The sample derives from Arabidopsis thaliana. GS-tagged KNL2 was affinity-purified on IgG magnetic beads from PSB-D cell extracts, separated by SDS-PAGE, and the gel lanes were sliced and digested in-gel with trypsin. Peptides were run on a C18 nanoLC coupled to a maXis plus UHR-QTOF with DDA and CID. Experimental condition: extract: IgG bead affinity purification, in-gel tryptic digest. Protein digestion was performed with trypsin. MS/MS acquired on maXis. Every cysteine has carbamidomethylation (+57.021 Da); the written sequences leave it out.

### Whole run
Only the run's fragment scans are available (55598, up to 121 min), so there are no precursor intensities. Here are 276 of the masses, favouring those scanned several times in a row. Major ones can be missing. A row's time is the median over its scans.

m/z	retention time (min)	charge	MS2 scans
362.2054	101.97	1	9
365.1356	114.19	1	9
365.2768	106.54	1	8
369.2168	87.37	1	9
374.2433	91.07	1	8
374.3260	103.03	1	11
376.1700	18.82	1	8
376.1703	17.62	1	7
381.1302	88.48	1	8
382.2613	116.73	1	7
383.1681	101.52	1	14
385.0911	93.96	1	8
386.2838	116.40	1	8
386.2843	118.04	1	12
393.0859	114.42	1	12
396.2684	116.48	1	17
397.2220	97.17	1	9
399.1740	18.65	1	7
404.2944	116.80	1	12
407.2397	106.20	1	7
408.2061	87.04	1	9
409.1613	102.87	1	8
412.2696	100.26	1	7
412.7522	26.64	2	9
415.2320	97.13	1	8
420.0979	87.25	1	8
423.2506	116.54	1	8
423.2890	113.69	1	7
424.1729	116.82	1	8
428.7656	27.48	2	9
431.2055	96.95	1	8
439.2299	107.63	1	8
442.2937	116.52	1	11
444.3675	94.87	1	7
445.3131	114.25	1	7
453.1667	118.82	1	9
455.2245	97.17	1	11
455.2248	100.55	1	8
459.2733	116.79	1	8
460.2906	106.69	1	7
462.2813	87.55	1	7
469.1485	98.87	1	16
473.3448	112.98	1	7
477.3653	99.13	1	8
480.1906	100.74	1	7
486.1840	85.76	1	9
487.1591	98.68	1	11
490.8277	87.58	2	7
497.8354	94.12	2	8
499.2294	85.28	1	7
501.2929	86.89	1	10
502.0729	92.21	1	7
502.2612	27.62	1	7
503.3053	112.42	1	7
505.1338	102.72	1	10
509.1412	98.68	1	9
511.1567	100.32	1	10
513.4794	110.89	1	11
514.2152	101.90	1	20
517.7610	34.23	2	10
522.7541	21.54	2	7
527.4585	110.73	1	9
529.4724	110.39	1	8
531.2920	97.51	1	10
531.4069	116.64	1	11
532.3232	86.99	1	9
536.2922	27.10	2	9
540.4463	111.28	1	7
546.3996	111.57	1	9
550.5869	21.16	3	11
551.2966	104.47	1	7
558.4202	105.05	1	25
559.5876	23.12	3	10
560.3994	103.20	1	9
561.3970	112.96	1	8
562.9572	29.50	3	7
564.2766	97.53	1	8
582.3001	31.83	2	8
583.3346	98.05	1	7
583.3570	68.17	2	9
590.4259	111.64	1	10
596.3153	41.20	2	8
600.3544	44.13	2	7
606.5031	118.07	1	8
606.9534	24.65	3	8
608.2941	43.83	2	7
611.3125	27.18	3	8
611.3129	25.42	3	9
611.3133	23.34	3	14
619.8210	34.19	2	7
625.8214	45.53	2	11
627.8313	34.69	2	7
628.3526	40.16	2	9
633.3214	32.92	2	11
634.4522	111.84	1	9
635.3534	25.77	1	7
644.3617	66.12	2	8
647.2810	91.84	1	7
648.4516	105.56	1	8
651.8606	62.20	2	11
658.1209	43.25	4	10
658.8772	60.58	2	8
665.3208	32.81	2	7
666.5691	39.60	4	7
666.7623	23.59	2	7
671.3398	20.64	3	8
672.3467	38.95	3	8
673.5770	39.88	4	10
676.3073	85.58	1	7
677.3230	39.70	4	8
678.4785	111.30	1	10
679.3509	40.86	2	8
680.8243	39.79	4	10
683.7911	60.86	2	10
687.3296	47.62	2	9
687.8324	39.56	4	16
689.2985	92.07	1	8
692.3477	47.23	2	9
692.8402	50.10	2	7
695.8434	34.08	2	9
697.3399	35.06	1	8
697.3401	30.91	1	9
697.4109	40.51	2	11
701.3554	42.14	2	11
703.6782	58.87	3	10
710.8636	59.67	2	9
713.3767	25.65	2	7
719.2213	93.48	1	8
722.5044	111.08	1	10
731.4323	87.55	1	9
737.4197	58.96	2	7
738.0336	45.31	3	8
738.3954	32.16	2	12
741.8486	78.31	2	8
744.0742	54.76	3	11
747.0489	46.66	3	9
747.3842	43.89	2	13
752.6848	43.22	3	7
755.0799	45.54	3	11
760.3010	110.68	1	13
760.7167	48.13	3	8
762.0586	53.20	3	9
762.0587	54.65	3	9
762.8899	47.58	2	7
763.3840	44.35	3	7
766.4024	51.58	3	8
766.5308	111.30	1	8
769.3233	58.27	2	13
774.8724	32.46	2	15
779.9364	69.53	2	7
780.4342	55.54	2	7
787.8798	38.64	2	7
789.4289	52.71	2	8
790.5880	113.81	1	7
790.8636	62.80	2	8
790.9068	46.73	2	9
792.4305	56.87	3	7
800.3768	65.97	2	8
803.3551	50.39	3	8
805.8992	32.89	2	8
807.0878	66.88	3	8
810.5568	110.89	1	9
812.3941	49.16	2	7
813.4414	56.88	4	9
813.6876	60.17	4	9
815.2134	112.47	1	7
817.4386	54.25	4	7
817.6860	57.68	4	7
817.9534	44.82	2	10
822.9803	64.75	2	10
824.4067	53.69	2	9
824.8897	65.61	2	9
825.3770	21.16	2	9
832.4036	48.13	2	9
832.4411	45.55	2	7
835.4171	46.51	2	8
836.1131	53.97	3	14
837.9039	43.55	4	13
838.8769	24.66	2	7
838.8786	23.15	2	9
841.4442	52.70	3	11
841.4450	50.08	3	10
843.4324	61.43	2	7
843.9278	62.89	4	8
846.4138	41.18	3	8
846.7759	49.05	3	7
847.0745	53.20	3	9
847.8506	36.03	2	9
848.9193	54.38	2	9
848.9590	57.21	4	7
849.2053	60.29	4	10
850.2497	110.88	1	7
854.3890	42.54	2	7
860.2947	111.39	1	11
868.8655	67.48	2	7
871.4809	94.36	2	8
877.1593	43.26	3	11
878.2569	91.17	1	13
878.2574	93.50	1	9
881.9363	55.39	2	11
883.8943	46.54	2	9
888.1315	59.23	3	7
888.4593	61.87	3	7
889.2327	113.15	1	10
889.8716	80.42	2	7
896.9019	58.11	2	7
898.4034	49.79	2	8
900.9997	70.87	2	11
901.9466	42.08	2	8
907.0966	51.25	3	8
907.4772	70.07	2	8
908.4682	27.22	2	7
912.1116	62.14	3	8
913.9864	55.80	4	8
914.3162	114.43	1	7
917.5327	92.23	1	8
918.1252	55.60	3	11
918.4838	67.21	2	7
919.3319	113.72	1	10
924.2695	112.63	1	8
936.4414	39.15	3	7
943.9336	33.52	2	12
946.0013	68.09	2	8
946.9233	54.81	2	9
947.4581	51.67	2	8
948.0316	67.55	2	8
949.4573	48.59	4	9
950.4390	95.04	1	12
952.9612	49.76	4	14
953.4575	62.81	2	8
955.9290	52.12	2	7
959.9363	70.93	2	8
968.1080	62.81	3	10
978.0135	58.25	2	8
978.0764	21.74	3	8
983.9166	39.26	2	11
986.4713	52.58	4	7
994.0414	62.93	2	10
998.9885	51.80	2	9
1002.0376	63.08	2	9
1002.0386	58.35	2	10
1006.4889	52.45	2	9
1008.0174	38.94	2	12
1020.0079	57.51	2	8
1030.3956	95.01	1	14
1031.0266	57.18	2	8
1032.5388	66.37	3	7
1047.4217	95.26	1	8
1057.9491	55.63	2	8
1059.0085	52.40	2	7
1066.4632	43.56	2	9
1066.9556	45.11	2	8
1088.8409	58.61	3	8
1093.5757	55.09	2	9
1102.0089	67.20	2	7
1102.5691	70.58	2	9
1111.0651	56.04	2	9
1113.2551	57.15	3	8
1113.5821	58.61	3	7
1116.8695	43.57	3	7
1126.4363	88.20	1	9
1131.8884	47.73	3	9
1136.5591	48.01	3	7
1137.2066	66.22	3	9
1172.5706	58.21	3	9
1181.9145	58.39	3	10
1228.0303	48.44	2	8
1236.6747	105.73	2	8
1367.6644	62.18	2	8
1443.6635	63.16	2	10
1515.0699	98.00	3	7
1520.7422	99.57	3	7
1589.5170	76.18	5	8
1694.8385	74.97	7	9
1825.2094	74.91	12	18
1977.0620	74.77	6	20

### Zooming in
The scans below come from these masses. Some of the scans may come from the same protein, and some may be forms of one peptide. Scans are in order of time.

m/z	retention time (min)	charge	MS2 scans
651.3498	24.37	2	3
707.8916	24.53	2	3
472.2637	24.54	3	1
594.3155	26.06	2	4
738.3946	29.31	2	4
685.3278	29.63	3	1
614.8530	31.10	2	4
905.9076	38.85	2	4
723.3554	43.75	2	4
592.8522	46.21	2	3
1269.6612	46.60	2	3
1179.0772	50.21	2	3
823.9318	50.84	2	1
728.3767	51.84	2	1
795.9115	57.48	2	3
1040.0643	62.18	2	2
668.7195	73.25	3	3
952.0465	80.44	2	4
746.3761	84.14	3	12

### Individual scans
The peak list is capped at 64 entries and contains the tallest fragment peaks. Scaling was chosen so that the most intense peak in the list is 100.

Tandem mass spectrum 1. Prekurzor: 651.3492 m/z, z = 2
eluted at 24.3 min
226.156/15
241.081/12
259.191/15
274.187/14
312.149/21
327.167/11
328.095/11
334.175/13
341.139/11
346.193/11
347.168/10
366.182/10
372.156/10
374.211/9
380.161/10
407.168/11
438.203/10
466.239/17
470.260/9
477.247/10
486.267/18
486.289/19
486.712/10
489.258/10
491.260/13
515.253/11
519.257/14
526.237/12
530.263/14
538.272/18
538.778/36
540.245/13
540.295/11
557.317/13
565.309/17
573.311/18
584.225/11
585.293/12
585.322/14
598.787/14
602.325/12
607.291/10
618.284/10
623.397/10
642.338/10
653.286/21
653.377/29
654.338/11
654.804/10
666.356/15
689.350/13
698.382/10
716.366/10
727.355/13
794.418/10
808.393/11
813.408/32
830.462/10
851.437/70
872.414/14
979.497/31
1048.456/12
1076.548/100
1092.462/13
Leading candidate: PKPQGQTVGSFR
Confidence: secure, 99%
Peak annotations:
226.156 → b2
466.239 → y4
491.260 → b5-NH3
530.263 → y10-NH3^2
538.778 → y10^2
565.309 → y5
666.356 → y6
794.418 → y7
851.437 → y8
979.497 → y9
1076.548 → y10

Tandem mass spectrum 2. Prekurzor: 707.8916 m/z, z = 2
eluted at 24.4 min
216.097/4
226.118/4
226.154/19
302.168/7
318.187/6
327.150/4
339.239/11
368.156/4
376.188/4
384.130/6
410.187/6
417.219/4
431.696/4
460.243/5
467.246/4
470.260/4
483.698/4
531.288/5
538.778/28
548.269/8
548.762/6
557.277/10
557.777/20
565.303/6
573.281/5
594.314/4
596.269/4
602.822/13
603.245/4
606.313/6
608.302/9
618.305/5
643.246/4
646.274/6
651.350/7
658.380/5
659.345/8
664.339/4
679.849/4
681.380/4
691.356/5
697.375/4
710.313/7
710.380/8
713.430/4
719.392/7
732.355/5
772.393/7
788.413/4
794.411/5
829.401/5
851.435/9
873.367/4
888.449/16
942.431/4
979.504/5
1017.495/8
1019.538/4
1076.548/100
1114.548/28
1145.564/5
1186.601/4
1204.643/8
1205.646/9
Against scan 1, the neutral mass is about 113.08 Da heavier. Recurring here: scan 1's y5, y7, y8, y9, y10 and y10^2. Shifted by that mass: that scan's b2 to 339.239 (b3 here).
Leading candidate: LPKPQGQTVGSFR
Confidence: secure, 99%
Peak annotations:
339.239 → b3
417.219 → y8-H2O^2
538.778 → y10^2
565.303 → y5
594.314 → y11-NH3^2
602.822 → y11^2
651.350 → y12^2
794.411 → y7
851.435 → y8
979.504 → y9
1076.548 → y10
1204.643 → y11
1205.646 → y11 M+1
Likely interfering peptide: SITPETQQDQIR/2 at m/z 708.36, with b3 302.168, y4 531.288, y5 659.345, y7 888.449, y8 1017.495, y9 1114.548

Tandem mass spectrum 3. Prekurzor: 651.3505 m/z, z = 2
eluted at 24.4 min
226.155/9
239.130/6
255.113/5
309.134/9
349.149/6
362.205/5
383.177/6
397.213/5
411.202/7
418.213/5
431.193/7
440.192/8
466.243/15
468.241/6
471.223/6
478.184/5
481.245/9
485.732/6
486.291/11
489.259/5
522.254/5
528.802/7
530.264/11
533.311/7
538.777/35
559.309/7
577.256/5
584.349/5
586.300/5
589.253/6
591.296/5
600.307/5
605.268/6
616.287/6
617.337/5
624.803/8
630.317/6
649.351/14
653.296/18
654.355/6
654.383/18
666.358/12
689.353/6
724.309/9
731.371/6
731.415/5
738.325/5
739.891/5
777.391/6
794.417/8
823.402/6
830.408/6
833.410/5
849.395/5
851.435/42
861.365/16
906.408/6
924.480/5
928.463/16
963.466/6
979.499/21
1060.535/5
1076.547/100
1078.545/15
Same precursor as scan 1 and at about the same time. Recurring here: scan 1's b2, y4, y6, y7, y8, y9, y10 and y10^2.
Leading candidate: PKPQGQTVGSFR
Confidence: secure, 99%
Peak annotations:
226.155 → b2
411.202 → internal-PQGQ
466.243 → y4
481.245 → y9-H2O^2
530.264 → y10-NH3^2
538.777 → y10^2
666.358 → y6
777.391 → y7-NH3
794.417 → y7
851.435 → y8
979.499 → y9
1076.547 → y10

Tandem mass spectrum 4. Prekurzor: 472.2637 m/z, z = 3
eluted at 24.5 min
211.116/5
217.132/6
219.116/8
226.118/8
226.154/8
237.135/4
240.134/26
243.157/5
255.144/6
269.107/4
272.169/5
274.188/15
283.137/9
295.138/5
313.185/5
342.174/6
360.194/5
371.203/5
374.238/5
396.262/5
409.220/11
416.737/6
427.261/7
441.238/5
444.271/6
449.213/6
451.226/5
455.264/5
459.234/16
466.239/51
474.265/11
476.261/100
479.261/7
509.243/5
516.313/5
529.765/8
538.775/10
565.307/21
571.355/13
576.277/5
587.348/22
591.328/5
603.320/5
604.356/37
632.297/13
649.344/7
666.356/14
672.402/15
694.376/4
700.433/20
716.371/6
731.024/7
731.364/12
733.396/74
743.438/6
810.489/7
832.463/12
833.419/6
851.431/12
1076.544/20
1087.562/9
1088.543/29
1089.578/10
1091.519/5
Same neutral mass as scan 2, in a different charge state and at about the same time. Recurring here: scan 2's y5, y8, y10 and y10^2.
Leading candidate: LPKPQGQTVGSFR
Confidence: secure, 99%
Peak annotations:
283.137 → internal-PQG
409.220 → y3
416.737 → b8-H2O^2
449.213 → y4-NH3
466.239 → y4
529.765 → y10-H2O^2
538.775 → y10^2
565.307 → y5
666.356 → y6
832.463 → b8-H2O
833.419 → y8-H2O
851.431 → y8
1076.544 → y10

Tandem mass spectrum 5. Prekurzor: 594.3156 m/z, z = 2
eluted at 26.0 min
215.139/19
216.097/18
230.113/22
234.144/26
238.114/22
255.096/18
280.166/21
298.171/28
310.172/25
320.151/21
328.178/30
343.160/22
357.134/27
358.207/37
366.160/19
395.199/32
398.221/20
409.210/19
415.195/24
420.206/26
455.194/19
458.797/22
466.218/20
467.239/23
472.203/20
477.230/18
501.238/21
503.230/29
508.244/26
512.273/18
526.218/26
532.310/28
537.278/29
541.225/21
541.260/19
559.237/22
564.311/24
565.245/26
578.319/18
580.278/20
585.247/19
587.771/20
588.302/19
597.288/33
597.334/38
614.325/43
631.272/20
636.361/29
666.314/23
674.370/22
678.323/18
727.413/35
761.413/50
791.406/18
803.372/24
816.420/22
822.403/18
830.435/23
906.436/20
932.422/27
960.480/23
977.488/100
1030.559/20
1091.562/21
Leading candidate: PLSESAANALSK
Confidence: secure, 99%
Peak annotations:
230.113 → internal-SAA
234.144 → y2
280.166 → b3-H2O
298.171 → b3
409.210 → b4-H2O
532.310 → y5
537.278 → y11-NH3^2
761.413 → y8
977.488 → y10

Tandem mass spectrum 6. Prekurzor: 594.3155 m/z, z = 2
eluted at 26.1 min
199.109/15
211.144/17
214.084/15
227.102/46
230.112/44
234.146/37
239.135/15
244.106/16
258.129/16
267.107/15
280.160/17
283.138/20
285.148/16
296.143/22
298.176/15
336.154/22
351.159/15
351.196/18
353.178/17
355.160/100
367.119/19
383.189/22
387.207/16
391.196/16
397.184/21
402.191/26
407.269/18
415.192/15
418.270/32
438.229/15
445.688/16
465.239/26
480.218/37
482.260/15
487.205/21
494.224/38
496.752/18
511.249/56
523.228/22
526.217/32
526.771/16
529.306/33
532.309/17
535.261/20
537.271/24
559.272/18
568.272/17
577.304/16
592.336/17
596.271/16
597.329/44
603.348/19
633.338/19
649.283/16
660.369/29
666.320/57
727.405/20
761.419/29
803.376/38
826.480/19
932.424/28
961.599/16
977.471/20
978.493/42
Same precursor as scan 5 and at about the same time. Recurring here: that scan's b3, y2, y5 and y8.
Leading candidate: PLSESAANALSK
Confidence: favoured, 80%
Peak annotations:
211.144 → b2
234.146 → y2
298.176 → b3
418.270 → y4
532.309 → y5
537.271 → y11-NH3^2
603.348 → y6
761.419 → y8

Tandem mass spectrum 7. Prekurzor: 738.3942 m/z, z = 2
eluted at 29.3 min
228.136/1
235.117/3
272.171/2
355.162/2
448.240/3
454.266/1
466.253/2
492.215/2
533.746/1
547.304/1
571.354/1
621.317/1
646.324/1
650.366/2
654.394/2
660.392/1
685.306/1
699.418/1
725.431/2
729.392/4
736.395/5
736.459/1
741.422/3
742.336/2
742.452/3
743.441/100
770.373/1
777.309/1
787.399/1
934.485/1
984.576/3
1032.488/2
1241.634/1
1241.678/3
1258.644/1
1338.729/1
Leading candidate: HPDAAPNLIVTEAK
Confidence: secure, 99%
Peak annotations:
235.117 → b2
448.240 → y4
492.215 → b5
547.304 → y5
621.317 → b12-NH3^2
660.392 → y6
685.306 → b7-H2O
729.392 → prec-H2O^2
984.576 → y9
1241.634 → b12-NH3
1241.678 → y12
1258.644 → b12
1338.729 → y13

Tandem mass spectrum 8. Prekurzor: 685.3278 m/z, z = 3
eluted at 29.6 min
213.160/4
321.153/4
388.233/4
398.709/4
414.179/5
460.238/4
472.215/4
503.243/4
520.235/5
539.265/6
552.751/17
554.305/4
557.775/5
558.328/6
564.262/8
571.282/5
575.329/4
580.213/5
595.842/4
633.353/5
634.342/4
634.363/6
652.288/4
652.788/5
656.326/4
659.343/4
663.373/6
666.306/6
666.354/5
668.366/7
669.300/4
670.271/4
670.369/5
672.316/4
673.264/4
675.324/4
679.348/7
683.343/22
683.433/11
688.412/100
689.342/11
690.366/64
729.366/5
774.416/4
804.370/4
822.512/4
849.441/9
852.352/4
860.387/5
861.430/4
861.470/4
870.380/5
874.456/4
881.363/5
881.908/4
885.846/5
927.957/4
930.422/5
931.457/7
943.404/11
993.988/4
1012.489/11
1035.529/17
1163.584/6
Leading candidate: LRDGEEENVDTYGLTSQK
Confidence: probable, 90%
Peak annotations:
398.709 → y7^2
472.215 → b8^2
558.328 → y5-H2O
571.282 → b5
633.353 → y6
669.300 → y12-NH3^2
943.404 → b8
1012.489 → y9

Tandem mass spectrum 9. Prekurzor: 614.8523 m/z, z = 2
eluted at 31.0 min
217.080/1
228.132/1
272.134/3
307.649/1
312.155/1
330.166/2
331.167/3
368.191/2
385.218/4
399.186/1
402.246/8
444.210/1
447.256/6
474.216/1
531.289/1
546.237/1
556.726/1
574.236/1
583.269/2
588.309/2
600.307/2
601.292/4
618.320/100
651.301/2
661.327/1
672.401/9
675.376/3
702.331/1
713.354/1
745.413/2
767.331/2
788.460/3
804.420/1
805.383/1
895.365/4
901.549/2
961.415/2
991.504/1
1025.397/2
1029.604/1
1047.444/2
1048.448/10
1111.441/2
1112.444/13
Leading candidate: AQQLLQTVATR
Confidence: probable, 90%
Peak annotations:
675.376 → y6
788.460 → y7
901.549 → y8
1029.604 → y9

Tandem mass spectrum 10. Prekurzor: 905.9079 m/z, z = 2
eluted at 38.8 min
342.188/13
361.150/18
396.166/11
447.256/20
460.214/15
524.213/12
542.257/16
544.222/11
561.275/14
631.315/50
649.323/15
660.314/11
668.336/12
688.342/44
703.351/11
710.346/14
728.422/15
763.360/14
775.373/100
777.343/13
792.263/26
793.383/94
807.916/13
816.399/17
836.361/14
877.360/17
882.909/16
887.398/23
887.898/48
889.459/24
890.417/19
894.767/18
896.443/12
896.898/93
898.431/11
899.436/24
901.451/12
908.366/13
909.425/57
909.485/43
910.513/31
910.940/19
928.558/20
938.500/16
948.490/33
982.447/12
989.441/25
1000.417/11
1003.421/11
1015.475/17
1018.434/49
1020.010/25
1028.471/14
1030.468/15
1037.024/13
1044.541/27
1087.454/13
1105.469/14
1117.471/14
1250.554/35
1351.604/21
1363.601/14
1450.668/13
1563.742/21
Leading candidate: SCLVTPSSEETNDPFK
Confidence: probable, 90%
Peak annotations:
361.150 → b3
460.214 → b4
561.275 → b5
703.351 → y6-H2O
896.898 → prec-H2O^2
1250.554 → y11
1351.604 → y12
1450.668 → y13
1563.742 → y14

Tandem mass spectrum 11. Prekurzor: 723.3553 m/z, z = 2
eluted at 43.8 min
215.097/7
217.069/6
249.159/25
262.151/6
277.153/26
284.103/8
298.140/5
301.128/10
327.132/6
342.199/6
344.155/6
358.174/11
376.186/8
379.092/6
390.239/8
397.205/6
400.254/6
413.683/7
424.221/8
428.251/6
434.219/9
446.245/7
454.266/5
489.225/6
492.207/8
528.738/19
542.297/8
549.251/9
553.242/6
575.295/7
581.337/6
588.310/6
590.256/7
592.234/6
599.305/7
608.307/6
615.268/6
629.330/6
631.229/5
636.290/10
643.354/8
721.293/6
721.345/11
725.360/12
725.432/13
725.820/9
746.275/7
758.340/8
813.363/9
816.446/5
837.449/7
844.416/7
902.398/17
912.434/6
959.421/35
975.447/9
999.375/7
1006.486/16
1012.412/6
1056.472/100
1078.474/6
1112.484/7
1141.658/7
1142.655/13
Leading candidate: YLIPGGSSGFYER
Confidence: probable, 90%
Peak annotations:
249.159 → a2
277.153 → b2
390.239 → b3
528.738 → y10^2
758.340 → y6
902.398 → y8
959.421 → y9
1056.472 → y10

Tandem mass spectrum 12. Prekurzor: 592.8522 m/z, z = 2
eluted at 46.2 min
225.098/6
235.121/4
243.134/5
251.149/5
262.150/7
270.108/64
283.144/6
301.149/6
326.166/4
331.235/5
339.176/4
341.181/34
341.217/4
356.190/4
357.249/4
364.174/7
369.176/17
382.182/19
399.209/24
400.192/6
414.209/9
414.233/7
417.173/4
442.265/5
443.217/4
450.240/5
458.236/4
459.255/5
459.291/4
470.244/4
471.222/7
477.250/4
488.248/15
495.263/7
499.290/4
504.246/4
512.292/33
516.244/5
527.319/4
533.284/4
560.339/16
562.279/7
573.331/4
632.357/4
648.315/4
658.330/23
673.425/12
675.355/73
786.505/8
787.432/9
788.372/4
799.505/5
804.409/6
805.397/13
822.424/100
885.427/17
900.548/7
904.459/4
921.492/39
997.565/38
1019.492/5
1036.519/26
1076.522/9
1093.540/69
Leading candidate: GNLNLITQALK
Confidence: probable, 90%
Peak annotations:
331.235 → y3
442.265 → y4-NH3
459.291 → y4
495.263 → b5-NH3
560.339 → y5
673.425 → y6
786.505 → y7
900.548 → y8

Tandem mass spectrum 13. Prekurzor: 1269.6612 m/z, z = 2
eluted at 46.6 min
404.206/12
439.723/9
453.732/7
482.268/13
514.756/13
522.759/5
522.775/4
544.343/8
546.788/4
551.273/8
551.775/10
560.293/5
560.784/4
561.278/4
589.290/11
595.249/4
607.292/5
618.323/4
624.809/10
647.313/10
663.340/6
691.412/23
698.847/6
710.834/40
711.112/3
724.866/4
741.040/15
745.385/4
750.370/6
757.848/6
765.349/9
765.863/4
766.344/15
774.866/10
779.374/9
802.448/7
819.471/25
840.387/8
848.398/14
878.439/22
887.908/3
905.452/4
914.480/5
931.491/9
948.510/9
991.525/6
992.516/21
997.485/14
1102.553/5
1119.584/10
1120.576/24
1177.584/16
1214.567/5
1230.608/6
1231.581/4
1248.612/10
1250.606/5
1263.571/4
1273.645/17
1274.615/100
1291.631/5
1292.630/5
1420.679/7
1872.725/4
Leading candidate: LGEHNIDVLEGNEQFINAAKIIT
Confidence: probable, 90%
Peak annotations:
589.290 → b11^2
647.313 → b6-NH3
710.834 → b13^2
765.863 → b14-H2O^2
766.344 → b14-NH3^2
774.866 → b14^2
779.374 → b7
848.398 → b15^2
878.439 → b8
991.525 → b9
997.485 → b18^2
1102.553 → b10-H2O
1120.576 → b10
1177.584 → b11
1274.615 → b12-NH3
1291.631 → b12
1292.630 → b12 M+1
1420.679 → b13

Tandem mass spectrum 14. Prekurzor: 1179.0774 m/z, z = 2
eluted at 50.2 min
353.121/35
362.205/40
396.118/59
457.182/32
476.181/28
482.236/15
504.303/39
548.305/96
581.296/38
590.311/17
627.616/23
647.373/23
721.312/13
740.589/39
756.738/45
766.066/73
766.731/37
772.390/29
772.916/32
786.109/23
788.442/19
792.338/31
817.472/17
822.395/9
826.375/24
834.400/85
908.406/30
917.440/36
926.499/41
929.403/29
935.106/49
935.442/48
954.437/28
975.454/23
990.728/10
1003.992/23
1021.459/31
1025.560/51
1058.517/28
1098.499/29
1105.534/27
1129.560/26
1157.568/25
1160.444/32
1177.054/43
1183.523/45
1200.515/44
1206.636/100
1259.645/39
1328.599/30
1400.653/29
Leading candidate: LESGGYNLTYETPDGLVSVQSK
Confidence: probable, 90%
Peak annotations:
362.205 → y3
548.305 → y5
647.373 → y6
721.312 → b7
817.472 → y8
834.400 → b8
917.440 → b9-H2O
935.442 → b9
1098.499 → b10
1259.645 → y12
1328.599 → b12

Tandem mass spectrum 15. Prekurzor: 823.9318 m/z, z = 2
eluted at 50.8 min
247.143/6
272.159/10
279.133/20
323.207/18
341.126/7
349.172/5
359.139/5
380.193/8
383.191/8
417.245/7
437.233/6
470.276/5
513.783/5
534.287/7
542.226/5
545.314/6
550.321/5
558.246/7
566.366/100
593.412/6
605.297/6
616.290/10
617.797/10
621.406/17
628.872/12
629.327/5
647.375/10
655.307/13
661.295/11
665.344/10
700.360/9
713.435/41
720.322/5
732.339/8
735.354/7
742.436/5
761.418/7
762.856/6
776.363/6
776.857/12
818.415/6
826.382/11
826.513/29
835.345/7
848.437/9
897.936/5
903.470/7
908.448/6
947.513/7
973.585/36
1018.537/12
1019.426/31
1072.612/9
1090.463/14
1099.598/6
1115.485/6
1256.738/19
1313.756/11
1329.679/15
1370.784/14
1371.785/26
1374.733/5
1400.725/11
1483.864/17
Leading candidate: FVAPDVAVLESDSAVK
Confidence: probable, 90%
Peak annotations:
247.143 → b2
629.327 → b6
665.344 → y13^2
700.360 → b7
735.354 → y7
848.437 → y8
947.513 → y9
1018.537 → y10
1099.598 → y11-H2O
1329.679 → y13
1400.725 → y14

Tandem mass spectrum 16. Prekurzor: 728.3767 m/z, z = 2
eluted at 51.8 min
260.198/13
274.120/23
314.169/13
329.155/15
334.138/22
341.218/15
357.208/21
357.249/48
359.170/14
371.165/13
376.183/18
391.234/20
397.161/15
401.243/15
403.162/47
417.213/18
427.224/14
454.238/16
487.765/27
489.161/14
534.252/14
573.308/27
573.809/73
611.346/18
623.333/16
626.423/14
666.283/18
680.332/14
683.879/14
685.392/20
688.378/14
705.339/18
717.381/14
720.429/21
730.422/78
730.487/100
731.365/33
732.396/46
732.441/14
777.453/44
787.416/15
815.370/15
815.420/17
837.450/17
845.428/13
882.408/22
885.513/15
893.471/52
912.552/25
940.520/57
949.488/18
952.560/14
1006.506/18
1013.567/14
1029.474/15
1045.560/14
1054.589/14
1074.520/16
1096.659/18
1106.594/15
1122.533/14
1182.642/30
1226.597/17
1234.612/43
Leading candidate: WSEIYGPIYSIK
Confidence: secure, 99%
Peak annotations:
260.198 → y2
274.120 → b2
403.162 → b3
720.429 → y6
777.453 → y7
815.370 → b7-H2O
940.520 → y8
1182.642 → y10

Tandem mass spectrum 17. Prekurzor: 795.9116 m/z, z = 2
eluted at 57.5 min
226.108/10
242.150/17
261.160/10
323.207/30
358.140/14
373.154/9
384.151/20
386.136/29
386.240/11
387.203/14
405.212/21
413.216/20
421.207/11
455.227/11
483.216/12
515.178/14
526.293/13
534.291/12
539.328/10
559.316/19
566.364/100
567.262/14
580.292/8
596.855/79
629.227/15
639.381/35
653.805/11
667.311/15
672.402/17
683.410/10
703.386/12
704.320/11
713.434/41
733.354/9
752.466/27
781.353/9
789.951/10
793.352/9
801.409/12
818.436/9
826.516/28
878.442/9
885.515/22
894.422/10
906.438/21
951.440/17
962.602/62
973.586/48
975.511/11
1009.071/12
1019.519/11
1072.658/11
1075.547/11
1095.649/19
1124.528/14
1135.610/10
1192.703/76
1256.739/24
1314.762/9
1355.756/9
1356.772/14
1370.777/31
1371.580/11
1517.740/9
Leading candidate: SGGYMPSLLLDPNVK
Confidence: probable, 90%
Peak annotations:
539.328 → y10-H2O^2
793.352 → b8
878.442 → a9
906.438 → b9
1019.519 → b10
1095.649 → y10

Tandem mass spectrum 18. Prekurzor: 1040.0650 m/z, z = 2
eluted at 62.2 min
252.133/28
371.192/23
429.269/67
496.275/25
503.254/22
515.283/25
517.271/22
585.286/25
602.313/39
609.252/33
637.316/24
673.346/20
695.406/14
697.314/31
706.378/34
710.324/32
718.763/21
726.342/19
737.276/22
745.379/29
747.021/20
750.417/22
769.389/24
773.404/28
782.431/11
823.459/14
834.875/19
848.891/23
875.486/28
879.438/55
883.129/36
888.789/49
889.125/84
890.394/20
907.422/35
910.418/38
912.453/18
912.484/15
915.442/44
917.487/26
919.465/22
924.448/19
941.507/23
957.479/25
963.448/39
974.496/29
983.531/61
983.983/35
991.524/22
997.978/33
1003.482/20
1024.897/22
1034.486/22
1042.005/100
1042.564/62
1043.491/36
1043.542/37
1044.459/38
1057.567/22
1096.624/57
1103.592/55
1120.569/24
Leading candidate: EQLLQGVQSLPIPMQIER
Confidence: uncertain, 60%
Peak annotations:
371.192 → b3
750.417 → b7-H2O
773.404 → y6
983.531 → b9
1096.624 → y9

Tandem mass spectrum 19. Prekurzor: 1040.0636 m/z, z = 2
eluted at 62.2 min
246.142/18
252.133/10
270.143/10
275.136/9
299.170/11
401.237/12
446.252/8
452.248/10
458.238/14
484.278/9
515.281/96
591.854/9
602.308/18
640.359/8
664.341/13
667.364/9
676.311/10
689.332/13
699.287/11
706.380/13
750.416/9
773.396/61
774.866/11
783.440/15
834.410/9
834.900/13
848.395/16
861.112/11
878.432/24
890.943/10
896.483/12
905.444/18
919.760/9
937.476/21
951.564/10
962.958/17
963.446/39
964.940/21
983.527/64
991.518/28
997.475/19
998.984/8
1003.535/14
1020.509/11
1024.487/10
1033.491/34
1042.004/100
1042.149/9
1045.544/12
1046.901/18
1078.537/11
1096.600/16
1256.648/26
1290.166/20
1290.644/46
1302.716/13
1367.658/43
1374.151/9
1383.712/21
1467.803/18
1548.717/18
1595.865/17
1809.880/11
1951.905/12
Leading candidate: EQLLQGVQSLPIPMQIER
Confidence: probable, 90%
Peak annotations:
484.278 → b4
750.416 → b7-H2O
773.396 → y6
896.483 → b8
983.527 → b9
1096.600 → b10
1467.803 → y13
1595.865 → y14

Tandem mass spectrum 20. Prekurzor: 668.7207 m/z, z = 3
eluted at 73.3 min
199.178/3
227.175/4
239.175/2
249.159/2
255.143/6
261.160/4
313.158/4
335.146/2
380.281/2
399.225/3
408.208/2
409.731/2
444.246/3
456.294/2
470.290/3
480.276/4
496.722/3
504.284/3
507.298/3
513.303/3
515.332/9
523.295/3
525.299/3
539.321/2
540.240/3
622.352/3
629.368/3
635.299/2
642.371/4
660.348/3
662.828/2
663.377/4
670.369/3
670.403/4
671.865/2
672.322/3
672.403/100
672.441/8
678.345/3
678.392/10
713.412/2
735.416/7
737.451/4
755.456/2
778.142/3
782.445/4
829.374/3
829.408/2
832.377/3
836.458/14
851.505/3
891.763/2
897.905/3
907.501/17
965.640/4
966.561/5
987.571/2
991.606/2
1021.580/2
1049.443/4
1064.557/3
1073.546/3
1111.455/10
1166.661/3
Leading candidate: LATSAVVLAASLATGYGLGLR
Confidence: probable, 90%
Peak annotations:
409.731 → y8-H2O^2
444.246 → b5
515.332 → y5
525.299 → b6-H2O
642.371 → b7
678.392 → y6
735.416 → y7
737.451 → b8-H2O
755.456 → b8
836.458 → y8
907.501 → y9
966.561 → b11-H2O

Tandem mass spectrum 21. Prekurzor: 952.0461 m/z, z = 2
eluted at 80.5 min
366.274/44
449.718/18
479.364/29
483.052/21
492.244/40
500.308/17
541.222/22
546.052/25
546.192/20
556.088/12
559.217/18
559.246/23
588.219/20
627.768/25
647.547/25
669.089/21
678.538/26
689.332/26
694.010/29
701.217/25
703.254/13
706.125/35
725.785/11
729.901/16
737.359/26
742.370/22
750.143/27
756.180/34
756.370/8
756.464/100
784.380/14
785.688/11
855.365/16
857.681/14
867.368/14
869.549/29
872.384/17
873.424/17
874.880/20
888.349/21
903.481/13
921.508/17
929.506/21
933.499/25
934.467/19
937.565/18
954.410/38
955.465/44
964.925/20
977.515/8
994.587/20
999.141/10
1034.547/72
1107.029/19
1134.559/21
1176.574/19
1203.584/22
Leading candidate: [Delta:H(2)C(2)]-ILLLNYIGGSTNTGILSK
Confidence: uncertain, 40%
Peak annotations:
366.274 → b3
479.364 → b4
500.308 → y5-NH3
756.464 → b6
869.549 → b7
903.481 → y9-NH3
1034.547 → y11

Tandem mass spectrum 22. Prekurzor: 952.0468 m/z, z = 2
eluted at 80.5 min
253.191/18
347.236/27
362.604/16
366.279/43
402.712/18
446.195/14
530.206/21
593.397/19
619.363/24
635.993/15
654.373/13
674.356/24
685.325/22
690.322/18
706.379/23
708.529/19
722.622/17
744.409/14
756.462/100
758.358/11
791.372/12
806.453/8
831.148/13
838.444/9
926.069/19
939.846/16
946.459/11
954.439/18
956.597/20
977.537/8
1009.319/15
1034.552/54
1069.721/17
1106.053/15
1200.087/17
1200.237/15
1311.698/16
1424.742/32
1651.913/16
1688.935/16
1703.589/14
Leading candidate: [Delta:H(2)C(2)]-ILLLNYIGGSTNTGILSK
Confidence: uncertain, 40%
Peak annotations:
253.191 → b2
366.279 → b3
593.397 → b5
756.462 → b6
977.537 → y10
1034.552 → y11
1424.742 → y14
1651.913 → b16-H2O

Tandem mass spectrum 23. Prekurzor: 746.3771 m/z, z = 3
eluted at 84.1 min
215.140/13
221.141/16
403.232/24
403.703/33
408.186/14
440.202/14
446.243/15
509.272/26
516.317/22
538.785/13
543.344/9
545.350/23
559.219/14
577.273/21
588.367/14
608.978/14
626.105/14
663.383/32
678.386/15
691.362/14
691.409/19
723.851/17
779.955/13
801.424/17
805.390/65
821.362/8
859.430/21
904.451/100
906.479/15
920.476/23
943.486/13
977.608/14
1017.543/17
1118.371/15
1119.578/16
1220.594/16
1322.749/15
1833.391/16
Leading candidate: [Delta:H(2)C(2)]-LGEHNIDVLEGNEQFINAAK
Confidence: outside chance, 30%
Peak annotations:
403.232 → y4
446.243 → internal-FINA
509.272 → b9^2
516.317 → y5
577.273 → b5
663.383 → y6
723.851 → b13^2
805.390 → b7
904.451 → b8
920.476 → y8
1017.543 → b9
1220.594 → y11

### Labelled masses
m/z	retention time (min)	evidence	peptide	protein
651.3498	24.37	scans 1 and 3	PKPQGQTVGSFR	PPOX1
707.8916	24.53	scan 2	LPKPQGQTVGSFR	PPOX1
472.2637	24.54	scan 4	LPKPQGQTVGSFR	PPOX1
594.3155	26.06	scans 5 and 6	PLSESAANALSK	PPOX1
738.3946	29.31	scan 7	HPDAAPNLIVTEAK	PPOX1
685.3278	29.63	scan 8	LRDGEEENVDTYGLTSQK	KO
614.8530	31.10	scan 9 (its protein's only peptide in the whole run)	AQQLLQTVATR	ATJ13 (rests on one peptide)
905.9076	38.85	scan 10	SCLVTPSSEETNDPFK	DPB2
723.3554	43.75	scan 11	YLIPGGSSGFYER	CRTISO
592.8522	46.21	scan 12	GNLNLITQALK	CRTISO
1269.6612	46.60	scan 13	LGEHNIDVLEGNEQFINAAKIIT	Trypsin (P00761) of Sus scrofa, a contaminant
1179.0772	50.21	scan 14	LESGGYNLTYETPDGLVSVQSK	PPOX1
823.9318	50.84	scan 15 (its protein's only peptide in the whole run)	FVAPDVAVLESDSAVK	Thioredoxin domain-containing protein (A0A5S9WNU9) (rests on one peptide)
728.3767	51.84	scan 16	WSEIYGPIYSIK	KO
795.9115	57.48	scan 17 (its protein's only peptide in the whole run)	SGGYMPSLLLDPNVK	malate dehydrogenase (A0A7G2FBF9) (rests on one peptide)
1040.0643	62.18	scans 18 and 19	EQLLQGVQSLPIPMQIER	MED8
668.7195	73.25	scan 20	LATSAVVLAASLATGYGLGLR	TIC110
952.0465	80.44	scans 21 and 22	[Delta:H(2)C(2)]-ILLLNYIGGSTNTGILSK (only a guess)	PPOX1, if the peptide is right
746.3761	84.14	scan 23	[Delta:H(2)C(2)]-LGEHNIDVLEGNEQFINAAK (only a guess)	Trypsin (P00761) of Sus scrofa, a contaminant, if the peptide is right

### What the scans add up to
- Scans 1, 2, 3, 4, 5, 7 and 14: 5 peptides of Protoporphyrinogen oxidase 1, chloroplastic (PPOX1, P55826). These scans cover residues 79-92, 268-280, 310-331 and 348-359 of its 537 residues. Scans 6, 21 and 22 may belong here too.
- Scans 8 and 16: 2 peptides of Ent-kaurene oxidase, chloroplastic (KO, Q93ZB2). These scans cover residues 71-82 and 479-496 of its 509 residues.
- Scans 11 and 12: 2 peptides of Prolycopene isomerase, chloroplastic (CRTISO, Q9M9Y8). These scans cover residues 109-121 and 140-150 of its 595 residues.